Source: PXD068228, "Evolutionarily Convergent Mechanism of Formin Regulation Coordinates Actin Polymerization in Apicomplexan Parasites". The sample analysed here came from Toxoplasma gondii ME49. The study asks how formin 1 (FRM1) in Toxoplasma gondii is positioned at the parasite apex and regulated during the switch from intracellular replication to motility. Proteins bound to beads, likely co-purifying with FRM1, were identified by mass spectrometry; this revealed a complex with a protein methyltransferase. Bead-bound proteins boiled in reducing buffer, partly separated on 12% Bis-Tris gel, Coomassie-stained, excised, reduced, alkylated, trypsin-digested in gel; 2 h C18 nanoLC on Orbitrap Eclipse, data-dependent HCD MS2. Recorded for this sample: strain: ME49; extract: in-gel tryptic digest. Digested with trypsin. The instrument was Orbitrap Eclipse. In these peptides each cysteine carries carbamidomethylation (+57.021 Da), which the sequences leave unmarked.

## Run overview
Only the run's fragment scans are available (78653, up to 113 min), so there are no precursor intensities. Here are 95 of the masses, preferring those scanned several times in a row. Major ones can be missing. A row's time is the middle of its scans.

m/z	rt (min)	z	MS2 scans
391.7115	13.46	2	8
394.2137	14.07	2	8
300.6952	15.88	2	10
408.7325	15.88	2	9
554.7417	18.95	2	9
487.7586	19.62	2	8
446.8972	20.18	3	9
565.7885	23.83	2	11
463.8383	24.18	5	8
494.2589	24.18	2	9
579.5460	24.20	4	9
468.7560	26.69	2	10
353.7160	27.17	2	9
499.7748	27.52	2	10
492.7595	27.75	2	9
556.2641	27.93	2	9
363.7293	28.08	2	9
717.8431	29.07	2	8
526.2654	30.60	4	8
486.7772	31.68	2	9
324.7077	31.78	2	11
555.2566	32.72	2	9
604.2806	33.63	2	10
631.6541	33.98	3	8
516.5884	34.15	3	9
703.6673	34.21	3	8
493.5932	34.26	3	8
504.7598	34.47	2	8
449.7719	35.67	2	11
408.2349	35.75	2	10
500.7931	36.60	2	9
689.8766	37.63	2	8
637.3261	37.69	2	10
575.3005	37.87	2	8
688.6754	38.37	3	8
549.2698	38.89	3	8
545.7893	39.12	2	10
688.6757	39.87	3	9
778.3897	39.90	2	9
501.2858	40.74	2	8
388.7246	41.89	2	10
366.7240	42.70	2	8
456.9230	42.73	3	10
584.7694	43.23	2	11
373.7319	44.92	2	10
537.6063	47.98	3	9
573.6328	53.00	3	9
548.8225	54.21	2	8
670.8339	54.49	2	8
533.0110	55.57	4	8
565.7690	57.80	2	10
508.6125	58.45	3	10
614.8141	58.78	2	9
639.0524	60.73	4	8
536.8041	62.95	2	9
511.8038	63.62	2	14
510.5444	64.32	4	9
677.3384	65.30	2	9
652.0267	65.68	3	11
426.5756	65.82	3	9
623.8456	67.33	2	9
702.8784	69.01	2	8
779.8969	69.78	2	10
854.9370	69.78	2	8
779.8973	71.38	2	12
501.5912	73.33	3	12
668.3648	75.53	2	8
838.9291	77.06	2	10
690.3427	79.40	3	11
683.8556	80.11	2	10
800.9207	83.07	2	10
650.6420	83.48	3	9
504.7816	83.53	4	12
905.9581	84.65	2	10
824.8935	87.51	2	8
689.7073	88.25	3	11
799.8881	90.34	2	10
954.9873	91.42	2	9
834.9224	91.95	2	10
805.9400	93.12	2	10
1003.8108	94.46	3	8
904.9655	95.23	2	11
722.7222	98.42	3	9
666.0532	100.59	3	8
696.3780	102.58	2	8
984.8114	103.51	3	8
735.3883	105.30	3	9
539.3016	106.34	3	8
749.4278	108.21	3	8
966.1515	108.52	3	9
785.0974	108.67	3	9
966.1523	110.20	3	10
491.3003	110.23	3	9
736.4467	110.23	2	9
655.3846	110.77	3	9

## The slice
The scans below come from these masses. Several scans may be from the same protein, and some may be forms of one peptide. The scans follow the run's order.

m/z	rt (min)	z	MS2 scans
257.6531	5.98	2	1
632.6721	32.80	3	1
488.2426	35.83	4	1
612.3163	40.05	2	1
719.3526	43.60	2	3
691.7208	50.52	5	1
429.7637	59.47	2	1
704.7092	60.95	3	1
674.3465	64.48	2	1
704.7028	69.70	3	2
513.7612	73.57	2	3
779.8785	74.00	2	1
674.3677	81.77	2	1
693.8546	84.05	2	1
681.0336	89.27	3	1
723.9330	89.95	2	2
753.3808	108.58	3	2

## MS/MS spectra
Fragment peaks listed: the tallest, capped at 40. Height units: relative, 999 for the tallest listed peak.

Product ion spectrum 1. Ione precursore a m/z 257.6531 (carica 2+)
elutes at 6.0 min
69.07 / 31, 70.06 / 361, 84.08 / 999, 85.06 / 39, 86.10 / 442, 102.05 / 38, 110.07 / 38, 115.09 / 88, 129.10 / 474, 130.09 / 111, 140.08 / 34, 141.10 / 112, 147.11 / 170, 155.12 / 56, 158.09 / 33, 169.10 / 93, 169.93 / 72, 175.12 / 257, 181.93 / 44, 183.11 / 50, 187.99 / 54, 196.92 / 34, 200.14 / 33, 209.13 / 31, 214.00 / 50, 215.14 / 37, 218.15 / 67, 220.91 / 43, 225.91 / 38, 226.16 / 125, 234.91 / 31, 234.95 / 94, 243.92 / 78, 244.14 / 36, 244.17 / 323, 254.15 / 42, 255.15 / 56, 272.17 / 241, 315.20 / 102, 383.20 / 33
Best hit: no reliable match

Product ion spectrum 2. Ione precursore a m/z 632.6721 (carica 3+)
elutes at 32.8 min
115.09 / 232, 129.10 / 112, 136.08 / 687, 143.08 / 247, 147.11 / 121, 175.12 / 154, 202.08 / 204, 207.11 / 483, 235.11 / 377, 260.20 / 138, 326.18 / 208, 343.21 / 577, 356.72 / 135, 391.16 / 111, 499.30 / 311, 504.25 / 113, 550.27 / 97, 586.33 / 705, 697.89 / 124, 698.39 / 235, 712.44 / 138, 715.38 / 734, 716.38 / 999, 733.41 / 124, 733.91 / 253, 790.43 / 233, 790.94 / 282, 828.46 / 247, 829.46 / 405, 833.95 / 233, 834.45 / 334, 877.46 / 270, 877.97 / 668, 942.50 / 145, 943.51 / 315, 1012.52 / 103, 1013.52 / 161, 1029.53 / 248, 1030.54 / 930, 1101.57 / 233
Best hit: AASSNAERPGVGSPAAAAALK (very likely, 90%)
Interpreted peaks: a2 at 115.09, y1-18 at 129.10, b2 at 143.08, y1 at 147.11, y2 at 260.20, y8(2+) at 356.72, y15(2+) at 697.89, y8 at 712.44, y16(2+) at 733.41, y17(2+) at 790.43, y17(2+) iso1 at 790.94, y18(2+) at 833.95, y18(2+) iso1 at 834.45, y19(2+) at 877.46

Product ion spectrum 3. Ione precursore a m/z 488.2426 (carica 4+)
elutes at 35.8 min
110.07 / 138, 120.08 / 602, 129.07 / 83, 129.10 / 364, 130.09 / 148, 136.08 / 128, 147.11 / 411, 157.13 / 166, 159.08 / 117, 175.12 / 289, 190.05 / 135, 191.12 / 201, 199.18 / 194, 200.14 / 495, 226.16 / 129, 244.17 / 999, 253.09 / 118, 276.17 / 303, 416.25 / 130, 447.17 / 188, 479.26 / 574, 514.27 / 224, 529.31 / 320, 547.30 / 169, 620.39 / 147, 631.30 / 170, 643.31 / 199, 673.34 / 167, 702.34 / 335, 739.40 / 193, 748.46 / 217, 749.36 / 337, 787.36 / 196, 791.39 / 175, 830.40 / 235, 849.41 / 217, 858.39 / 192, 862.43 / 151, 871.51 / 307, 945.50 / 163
Best hit: LREDEGSAFAALGHHDPK (very likely, 90%)
Interpreted peaks: imm. H at 110.07, imm. F at 120.08, y1-18 at 129.10, y1-17 at 130.09, y1 at 147.11, b3-18(2+) at 191.12, y2-18 at 226.16, y2 at 244.17, int(GHHD) at 447.17, b4 at 514.27, b5 at 643.31, b7 at 787.36, a8 at 830.40, b8 at 858.39, y9 at 945.50

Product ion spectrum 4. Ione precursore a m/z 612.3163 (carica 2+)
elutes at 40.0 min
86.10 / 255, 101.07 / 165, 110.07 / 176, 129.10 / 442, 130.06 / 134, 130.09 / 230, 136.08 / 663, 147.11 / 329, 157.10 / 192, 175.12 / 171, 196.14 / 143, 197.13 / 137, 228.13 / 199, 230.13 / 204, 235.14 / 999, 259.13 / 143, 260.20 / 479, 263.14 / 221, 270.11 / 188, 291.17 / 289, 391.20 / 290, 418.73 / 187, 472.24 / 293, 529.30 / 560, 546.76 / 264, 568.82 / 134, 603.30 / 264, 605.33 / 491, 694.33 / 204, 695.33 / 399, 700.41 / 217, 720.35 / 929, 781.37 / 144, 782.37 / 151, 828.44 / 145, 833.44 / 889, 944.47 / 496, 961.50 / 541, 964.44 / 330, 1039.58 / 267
Best hit: YVQIDGGSLGSK (near certain, 99%)
Interpreted peaks: imm. L/I at 86.10, imm. Q at 101.07, y1-18 at 129.10, y1-17 at 130.09, imm. Y at 136.08, y1 at 147.11, int(VQ) at 228.13, a2 at 235.14, b2 at 263.14, y3 at 291.17, b3 at 391.20, y10-18(2+) at 472.24, y7 at 605.33, y8 at 720.35, y9 at 833.44, y10-17 at 944.47, y10 at 961.50

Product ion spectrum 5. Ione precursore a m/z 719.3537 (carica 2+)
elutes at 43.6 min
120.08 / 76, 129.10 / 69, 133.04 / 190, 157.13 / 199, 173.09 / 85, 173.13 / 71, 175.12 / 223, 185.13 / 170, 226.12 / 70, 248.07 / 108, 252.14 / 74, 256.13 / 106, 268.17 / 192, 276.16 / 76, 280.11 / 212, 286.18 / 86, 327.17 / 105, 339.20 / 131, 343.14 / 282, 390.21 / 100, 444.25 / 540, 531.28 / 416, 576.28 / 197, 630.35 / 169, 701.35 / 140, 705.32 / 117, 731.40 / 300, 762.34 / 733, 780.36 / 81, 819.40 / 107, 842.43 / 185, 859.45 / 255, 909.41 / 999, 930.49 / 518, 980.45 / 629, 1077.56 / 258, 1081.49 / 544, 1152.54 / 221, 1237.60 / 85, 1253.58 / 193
Best hit: ALTATAFGEGESGAR (near certain, 99%)
Interpreted peaks: imm. F at 120.08, a2 at 157.13, int(TA) at 173.09, y1 at 175.12, b2 at 185.13, b3-18 at 268.17, b3 at 286.18, b4-18 at 339.20, y4 at 390.21, y6 at 576.28, y7 at 705.32, y8 at 762.34, y9 at 909.41, y10 at 980.45, y11 at 1081.49, y12 at 1152.54, y13 at 1253.58

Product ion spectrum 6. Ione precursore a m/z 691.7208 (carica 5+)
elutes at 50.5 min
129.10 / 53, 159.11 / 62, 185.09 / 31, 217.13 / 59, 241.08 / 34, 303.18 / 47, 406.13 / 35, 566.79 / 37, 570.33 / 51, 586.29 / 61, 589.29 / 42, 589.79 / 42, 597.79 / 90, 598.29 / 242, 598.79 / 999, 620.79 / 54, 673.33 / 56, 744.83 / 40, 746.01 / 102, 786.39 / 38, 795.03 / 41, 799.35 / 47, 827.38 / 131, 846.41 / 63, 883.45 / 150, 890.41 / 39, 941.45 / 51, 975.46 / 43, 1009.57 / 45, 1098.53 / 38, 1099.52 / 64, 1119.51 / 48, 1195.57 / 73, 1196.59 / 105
Best hit: KAELQM(ox)EEPFGEEAAAEKEGDEHPLSPGEQR (very likely, 90%)
Interpreted peaks: y2 at 303.18, int(M(ox)EE) at 406.13, b5 at 570.33, y5 at 586.29, y6 at 673.33, y21(3+) at 746.01, y22(3+) at 795.03, y23(3+) at 827.38, b7 at 846.41, y8 at 883.45, b24(3+) at 890.41, b8 at 975.46

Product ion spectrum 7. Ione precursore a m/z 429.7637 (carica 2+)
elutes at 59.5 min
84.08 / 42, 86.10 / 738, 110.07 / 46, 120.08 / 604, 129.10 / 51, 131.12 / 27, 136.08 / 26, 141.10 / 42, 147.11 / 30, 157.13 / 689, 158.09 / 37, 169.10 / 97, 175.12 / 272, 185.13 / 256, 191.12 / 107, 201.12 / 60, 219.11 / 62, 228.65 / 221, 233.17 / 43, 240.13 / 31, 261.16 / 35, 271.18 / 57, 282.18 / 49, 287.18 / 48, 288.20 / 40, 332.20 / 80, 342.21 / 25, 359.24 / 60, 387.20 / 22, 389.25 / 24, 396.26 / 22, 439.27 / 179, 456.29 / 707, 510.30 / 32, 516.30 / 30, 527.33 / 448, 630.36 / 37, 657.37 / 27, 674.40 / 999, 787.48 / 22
Best hit: ALFAPALR (near certain, 99%)
Interpreted peaks: imm. L/I at 86.10, imm. F at 120.08, int(AP-28) at 141.10, a2 at 157.13, y1-17 at 158.09, int(AP) at 169.10, y1 at 175.12, b2 at 185.13, int(FA-28) at 191.12, int(FA) at 219.11, y4(2+) at 228.65, int(LF-28) at 233.17, int(APA) at 240.13, int(LF) at 261.16, y2-17 at 271.18, int(PAL) at 282.18, y2 at 288.20, b3 at 332.20, y3-17 at 342.21, y3 at 359.24, int(FAPA) at 387.20, y4-17 at 439.27, y4 at 456.29, y5-17 at 510.30, y5 at 527.33, y6-17 at 657.37, y6 at 674.40, y7 at 787.48

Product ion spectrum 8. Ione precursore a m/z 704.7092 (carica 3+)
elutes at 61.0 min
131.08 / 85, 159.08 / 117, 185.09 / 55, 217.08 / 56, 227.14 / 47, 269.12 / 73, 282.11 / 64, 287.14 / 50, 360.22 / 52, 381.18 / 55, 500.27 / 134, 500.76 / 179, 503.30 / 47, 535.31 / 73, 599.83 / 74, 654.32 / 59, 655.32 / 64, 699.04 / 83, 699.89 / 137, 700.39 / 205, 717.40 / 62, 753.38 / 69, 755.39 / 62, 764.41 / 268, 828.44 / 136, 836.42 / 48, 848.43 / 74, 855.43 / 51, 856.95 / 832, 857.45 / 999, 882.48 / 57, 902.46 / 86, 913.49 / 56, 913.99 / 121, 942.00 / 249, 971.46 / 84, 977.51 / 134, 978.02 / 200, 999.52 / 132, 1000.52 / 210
Best hit: SAAGLGQESLEAVGVSRPVER (very likely, 90%)
Interpreted peaks: a2 at 131.08, b2 at 159.08, int(ES) at 217.08, b4-18 at 269.12, b4 at 287.14, y10(2+) at 535.31, y11(2+) at 599.83, parent-17(3+) at 699.04, y13(2+) at 699.89, y13(2+) iso1 at 700.39, y14(2+) at 764.41, y15(2+) at 828.44, y16(2+) at 856.95, y16(2+) iso1 at 857.45, y8-17 at 882.48, y17(2+) at 913.49, y17(2+) iso1 at 913.99, y18(2+) at 942.00, y19(2+) at 977.51, y19(2+) iso1 at 978.02
Another precursor seems to contribute: DPSVSPAVTDAAPGEAEGVAAAK (3+, m/z 704.02): y4 at 360.22, b8 at 753.38, y10 at 902.46, y11 at 999.52

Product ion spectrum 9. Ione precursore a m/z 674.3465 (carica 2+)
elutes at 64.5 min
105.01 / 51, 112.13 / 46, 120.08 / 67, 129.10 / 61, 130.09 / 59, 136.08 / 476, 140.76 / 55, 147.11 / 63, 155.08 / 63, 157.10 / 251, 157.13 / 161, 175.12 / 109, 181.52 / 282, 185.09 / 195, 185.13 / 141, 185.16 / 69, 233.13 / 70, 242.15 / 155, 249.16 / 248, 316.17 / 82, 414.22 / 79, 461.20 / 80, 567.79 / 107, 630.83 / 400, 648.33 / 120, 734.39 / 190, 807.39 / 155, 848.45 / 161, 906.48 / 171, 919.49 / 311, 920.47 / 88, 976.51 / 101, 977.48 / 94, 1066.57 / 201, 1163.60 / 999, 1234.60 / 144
Best hit: SPPFASLSSVEAR (near certain, 99%)
Interpreted peaks: imm. F at 120.08, a2 at 157.10, y1 at 175.12, b2 at 185.09, y12(2+) at 630.83, y6 at 648.33, y8 at 848.45, y9 at 919.49, y10 at 1066.57, y11 at 1163.60

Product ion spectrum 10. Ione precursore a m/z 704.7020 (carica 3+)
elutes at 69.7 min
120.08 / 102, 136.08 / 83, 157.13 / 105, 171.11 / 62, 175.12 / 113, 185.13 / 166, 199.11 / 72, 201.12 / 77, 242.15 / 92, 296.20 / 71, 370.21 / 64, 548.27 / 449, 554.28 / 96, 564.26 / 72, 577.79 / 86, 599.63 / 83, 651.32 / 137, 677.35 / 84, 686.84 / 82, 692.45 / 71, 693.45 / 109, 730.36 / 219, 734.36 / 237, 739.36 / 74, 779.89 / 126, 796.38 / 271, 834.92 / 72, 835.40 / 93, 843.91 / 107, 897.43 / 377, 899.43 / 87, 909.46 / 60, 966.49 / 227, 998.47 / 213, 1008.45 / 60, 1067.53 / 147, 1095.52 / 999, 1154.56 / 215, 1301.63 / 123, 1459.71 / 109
Best hit: LALQQVSAFSTGLGNAHQNR (near certain, 99%)
Interpreted peaks: imm. F at 120.08, a2 at 157.13, int(GL) at 171.11, y1 at 175.12, b2 at 185.13, int(LQ) at 242.15, int(LQQ) at 370.21, y4 at 554.28, y11(2+) at 577.79, y12(2+) at 651.32, y13(2+) at 686.84, y14(2+) at 730.36, y6 at 739.36, y15(2+) at 779.89, y7 at 796.38, y16-18(2+) at 834.92, y16-17(2+) at 835.40, y16(2+) at 843.91, y17-17(2+) at 899.43, y8 at 909.46, y9 at 966.49, y10 at 1067.53, y11 at 1154.56, y12 at 1301.63, y14 at 1459.71

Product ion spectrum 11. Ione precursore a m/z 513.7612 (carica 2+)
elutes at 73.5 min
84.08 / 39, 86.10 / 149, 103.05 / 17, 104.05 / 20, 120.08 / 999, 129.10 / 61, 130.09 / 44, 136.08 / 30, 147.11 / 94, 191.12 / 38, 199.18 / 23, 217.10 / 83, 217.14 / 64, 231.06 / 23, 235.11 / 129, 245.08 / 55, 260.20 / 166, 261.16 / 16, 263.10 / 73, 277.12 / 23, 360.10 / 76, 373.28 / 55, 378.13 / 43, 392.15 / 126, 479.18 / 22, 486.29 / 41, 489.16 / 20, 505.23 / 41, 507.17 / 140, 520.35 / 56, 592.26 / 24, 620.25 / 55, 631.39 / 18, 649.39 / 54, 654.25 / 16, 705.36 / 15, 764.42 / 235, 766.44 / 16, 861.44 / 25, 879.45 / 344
Best hit: FDDEFILK (near certain, 99%)
Interpreted peaks: imm. K-17 at 84.08, imm. L/I at 86.10, imm. F at 120.08, y1-18 at 129.10, y1-17 at 130.09, y1 at 147.11, int(DD) at 231.06, a2 at 235.11, int(DE) at 245.08, y2 at 260.20, int(FI) at 261.16, b2 at 263.10, int(EF) at 277.12, int(DDE) at 360.10, y3 at 373.28, b3 at 378.13, int(DEF) at 392.15, a4 at 479.18, b4-18 at 489.16, int(DEFI) at 505.23, b4 at 507.17, y4 at 520.35, y5-18 at 631.39, y5 at 649.39, b5 at 654.25, y6 at 764.42, y7-18 at 861.44, y7 at 879.45

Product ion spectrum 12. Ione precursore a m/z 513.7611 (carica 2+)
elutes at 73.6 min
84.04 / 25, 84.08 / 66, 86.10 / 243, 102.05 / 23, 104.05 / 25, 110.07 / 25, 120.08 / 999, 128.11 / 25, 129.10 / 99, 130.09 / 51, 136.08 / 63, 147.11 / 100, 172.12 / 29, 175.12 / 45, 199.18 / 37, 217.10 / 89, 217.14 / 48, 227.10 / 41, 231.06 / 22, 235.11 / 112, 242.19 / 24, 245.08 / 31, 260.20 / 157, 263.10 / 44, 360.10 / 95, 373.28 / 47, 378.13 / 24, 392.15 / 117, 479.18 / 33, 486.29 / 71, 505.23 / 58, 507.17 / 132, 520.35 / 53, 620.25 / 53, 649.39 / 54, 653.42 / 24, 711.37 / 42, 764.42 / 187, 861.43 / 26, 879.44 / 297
The same precursor as scan 11 and at about the same time. The peaks in common include scan 11's b4, y1, y2, y3, y4, y5, y6 and y7.
Best hit: FDDEFILK (near certain, 99%)
Interpreted peaks: imm. E-18 at 84.04, imm. K-17 at 84.08, imm. L/I at 86.10, imm. E at 102.05, imm. F at 120.08, y1-18 at 129.10, y1-17 at 130.09, y1 at 147.11, int(DD) at 231.06, a2 at 235.11, y2-18 at 242.19, int(DE) at 245.08, y2 at 260.20, b2 at 263.10, int(DDE) at 360.10, y3 at 373.28, b3 at 378.13, int(DEF) at 392.15, a4 at 479.18, int(DEFI) at 505.23, b4 at 507.17, y4 at 520.35, y5 at 649.39, y6 at 764.42, y7-18 at 861.43, y7 at 879.44

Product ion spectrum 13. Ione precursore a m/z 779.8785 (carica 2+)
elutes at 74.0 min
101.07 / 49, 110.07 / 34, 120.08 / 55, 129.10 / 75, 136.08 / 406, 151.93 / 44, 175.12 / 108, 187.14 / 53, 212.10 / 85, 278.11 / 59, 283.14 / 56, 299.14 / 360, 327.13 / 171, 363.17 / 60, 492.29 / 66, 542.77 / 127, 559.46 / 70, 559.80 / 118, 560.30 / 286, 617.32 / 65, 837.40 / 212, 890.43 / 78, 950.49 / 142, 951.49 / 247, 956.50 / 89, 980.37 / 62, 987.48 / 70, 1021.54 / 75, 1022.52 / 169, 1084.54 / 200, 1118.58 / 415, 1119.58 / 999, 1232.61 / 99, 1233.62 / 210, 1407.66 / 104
Best hit: YYNPALCNAGIFR (near certain, 99%)
Interpreted peaks: imm. F at 120.08, imm. Y at 136.08, y1 at 175.12, int(NP) at 212.10, int(YN) at 278.11, int(NPA) at 283.14, a2 at 299.14, b2 at 327.13, y4 at 492.29, y10(2+) at 559.80, y7 at 837.40, y8 at 950.49, y9 at 1021.54, y10 at 1118.58, y11 at 1232.61

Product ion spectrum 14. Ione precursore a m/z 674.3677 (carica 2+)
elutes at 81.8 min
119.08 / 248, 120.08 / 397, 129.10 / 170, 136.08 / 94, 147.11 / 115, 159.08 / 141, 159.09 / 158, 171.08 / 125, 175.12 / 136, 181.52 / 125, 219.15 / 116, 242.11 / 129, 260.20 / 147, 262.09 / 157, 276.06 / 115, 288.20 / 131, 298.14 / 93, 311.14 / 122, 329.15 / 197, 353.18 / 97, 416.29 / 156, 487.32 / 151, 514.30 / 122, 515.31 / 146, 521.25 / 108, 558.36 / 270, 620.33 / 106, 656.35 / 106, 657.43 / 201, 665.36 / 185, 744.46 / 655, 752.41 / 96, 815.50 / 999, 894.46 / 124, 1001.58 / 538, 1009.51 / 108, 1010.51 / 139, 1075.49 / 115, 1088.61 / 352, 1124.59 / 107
Best hit: TGTSWASVAAGVLK (near certain, 99%)
Interpreted peaks: y1-18 at 129.10, y1 at 147.11, b2 at 159.08, imm. W at 159.09, b3-18 at 242.11, y2 at 260.20, b4-18 at 329.15, y4 at 416.29, y5 at 487.32, y6 at 558.36, y7 at 657.43, parent-18(2+) at 665.36, y8 at 744.46, y9 at 815.50, y10 at 1001.58, y11 at 1088.61

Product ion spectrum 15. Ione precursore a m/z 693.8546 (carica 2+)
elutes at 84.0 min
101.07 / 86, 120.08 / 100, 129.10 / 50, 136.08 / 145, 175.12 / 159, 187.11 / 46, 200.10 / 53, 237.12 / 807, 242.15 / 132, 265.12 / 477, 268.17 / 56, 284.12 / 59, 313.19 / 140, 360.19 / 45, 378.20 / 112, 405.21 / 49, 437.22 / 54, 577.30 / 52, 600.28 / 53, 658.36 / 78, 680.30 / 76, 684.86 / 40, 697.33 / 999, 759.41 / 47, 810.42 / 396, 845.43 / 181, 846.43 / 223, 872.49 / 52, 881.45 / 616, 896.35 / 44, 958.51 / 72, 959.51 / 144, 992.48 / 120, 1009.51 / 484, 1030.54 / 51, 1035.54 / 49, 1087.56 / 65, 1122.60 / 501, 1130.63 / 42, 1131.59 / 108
Best hit: unassigned

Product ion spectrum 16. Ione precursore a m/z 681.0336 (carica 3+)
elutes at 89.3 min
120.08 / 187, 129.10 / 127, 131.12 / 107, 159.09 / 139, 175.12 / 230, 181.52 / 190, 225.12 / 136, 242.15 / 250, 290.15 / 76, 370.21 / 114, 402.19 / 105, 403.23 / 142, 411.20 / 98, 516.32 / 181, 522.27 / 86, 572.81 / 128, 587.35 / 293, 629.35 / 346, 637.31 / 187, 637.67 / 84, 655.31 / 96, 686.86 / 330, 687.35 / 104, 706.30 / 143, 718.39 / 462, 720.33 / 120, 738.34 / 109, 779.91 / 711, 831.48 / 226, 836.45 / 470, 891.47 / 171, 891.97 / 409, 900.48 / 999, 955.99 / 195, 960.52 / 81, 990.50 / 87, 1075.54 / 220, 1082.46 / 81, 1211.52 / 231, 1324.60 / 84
Best hit: LQQLWDIAVQSVEAERR (very likely, 90%)
Interpreted peaks: imm. W at 159.09, y1 at 175.12, b2-17 at 225.12, b2 at 242.15, b3 at 370.21, y10(2+) at 572.81, y11(2+) at 629.35, y12(2+) at 686.86, y13(2+) at 779.91, y14(2+) at 836.45, y15-18(2+) at 891.47, y15-17(2+) at 891.97, y15(2+) at 900.48, y16-17(2+) at 955.99

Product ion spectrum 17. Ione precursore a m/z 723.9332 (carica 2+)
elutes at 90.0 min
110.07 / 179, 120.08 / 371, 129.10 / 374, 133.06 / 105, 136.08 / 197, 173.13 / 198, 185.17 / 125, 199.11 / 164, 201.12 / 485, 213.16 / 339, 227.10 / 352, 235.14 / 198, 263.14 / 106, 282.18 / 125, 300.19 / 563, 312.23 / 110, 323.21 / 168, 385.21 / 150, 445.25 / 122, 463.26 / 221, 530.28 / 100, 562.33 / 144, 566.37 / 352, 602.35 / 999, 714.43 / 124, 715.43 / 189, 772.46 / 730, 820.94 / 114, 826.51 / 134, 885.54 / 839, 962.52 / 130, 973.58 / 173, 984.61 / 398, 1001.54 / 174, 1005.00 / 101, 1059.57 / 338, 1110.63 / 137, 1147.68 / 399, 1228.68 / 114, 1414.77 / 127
Best hit: SLVYVIGIPSSIAK (near certain, 99%)
Interpreted peaks: y1-18 at 129.10, imm. Y at 136.08, a2 at 173.13, int(LV-28) at 185.17, b2 at 201.12, int(LV) at 213.16, int(VY-28) at 235.14, int(VY) at 263.14, b3-18 at 282.18, b3 at 300.19, int(IPSS) at 385.21, b4-18 at 445.25, b4 at 463.26, b5 at 562.33, y6 at 602.35, y7 at 715.43, y8 at 772.46, y9 at 885.54, y10 at 984.61, y11 at 1147.68

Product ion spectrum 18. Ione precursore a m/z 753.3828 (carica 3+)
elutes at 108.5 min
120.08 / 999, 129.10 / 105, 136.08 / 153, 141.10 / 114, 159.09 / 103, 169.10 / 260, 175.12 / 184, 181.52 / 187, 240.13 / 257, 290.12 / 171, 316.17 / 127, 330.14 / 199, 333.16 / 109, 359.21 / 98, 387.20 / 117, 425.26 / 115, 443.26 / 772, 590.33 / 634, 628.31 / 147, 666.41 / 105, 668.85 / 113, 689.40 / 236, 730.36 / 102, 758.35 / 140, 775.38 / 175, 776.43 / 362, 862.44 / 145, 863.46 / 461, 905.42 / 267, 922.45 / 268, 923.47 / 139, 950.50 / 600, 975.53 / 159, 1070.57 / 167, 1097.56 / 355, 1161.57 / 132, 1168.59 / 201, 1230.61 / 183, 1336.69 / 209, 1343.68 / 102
Best hit: NSQLNAFFPAAFSSSVFPAGAK (near certain, 99%)
Interpreted peaks: imm. F at 120.08, y1-18 at 129.10, int(PA-28) at 141.10, int(PA) at 169.10, int(PAA) at 240.13, int(FPA) at 316.17, b3 at 330.14, int(NAF) at 333.16, int(FPAA) at 387.20, y5 at 443.26, y6 at 590.33, b6 at 628.31, y14(2+) at 668.85, y7 at 689.40, b7-17 at 758.35, b7 at 775.38, y8 at 776.43, y9 at 863.46, b8-17 at 905.42, b8 at 922.45, y10 at 950.50, y11 at 1097.56, b11 at 1161.57, y12 at 1168.59, y14 at 1336.69

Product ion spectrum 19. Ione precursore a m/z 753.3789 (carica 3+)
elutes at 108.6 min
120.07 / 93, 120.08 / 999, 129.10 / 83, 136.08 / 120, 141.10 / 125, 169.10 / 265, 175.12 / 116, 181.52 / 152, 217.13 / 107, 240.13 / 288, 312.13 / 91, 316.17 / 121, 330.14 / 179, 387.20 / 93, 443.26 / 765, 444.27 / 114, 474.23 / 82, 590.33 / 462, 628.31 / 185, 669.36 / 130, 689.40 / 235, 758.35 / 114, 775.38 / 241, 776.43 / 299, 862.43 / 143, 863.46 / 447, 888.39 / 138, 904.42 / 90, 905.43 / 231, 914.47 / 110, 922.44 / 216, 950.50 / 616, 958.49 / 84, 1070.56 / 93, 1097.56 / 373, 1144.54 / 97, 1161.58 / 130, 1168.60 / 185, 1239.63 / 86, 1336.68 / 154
Same precursor as scan 18 and at about the same time. Recurring here: that scan's y6, y7, y8, y9, y10, y11, y12 and y14.
Best hit: NSQLNAFFPAAFSSSVFPAGAK (near certain, 99%)
Interpreted peaks: imm. F at 120.08, y1-18 at 129.10, int(PA-28) at 141.10, int(PA) at 169.10, int(PAA) at 240.13, b3-18 at 312.13, int(FPA) at 316.17, b3 at 330.14, int(FPAA) at 387.20, y5 at 443.26, y6 at 590.33, b6 at 628.31, y7 at 689.40, b7-17 at 758.35, b7 at 775.38, y8 at 776.43, y9 at 863.46, b8-18 at 904.42, b8-17 at 905.43, b8 at 922.44, y10 at 950.50, y11 at 1097.56, b11-17 at 1144.54, b11 at 1161.58, y12 at 1168.60, y13 at 1239.63, y14 at 1336.68

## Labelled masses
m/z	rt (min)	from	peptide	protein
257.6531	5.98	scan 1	no label	-
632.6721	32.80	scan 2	AASSNAERPGVGSPAAAAALK	RNA recognition motif protein (A0A125YSV4)
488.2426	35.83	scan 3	LREDEGSAFAALGHHDPK	RNA recognition motif protein (A0A125YSV4)
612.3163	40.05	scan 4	YVQIDGGSLGSK	Uncharacterized protein (A0A125YUC5)
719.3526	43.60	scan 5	ALTATAFGEGESGAR	RNA recognition motif protein (A0A125YSV4)
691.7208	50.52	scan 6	KAELQM(ox)EEPFGEEAAAEKEGDEHPLSPGEQR	WW domain binding protein 11 (S8EYD9)
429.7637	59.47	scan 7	ALFAPALR	RNA recognition motif protein (A0A125YSV4)
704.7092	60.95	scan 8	SAAGLGQESLEAVGVSRPVER	RNA recognition motif protein (A0A125YSV4)
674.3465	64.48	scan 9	SPPFASLSSVEAR	RNA recognition motif protein (A0A125YSV4)
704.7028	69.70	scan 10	LALQQVSAFSTGLGNAHQNR	WW domain binding protein 11 (S8EYD9)
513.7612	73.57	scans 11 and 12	FDDEFILK	WW domain binding protein 11 (S8EYD9)
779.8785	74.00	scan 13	YYNPALCNAGIFR	WW domain binding protein 11 (S8EYD9)
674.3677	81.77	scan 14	TGTSWASVAAGVLK	RNA recognition motif protein (A0A125YSV4)
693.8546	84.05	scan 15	no label	-
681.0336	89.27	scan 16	LQQLWDIAVQSVEAERR	WW domain binding protein 11 (S8EYD9)
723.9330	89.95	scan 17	SLVYVIGIPSSIAK	RNA recognition motif protein (A0A125YSV4)
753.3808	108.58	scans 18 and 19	NSQLNAFFPAAFSSSVFPAGAK	RNA recognition motif protein (A0A125YSV4)

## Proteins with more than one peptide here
- Scans 2, 3, 5, 7, 8, 9, 14, 17, 18 and 19: 9 peptides of RNA recognition motif protein (TGME49_239410, A0A125YSV4). These scans cover residues 442-462, 470-483, 766-779, 1536-1557, 1647-1654, 1741-1755, 1895-1912, 1962-1982 and 2148-2160 of its 2507 residues.
- Scans 6, 10, 11, 12, 13 and 16: 5 peptides of WW domain binding protein 11 (TGME49_270710, S8EYD9). These scans cover residues 79-95, 98-128, 150-157, 165-177 and 478-497 of its 561 residues.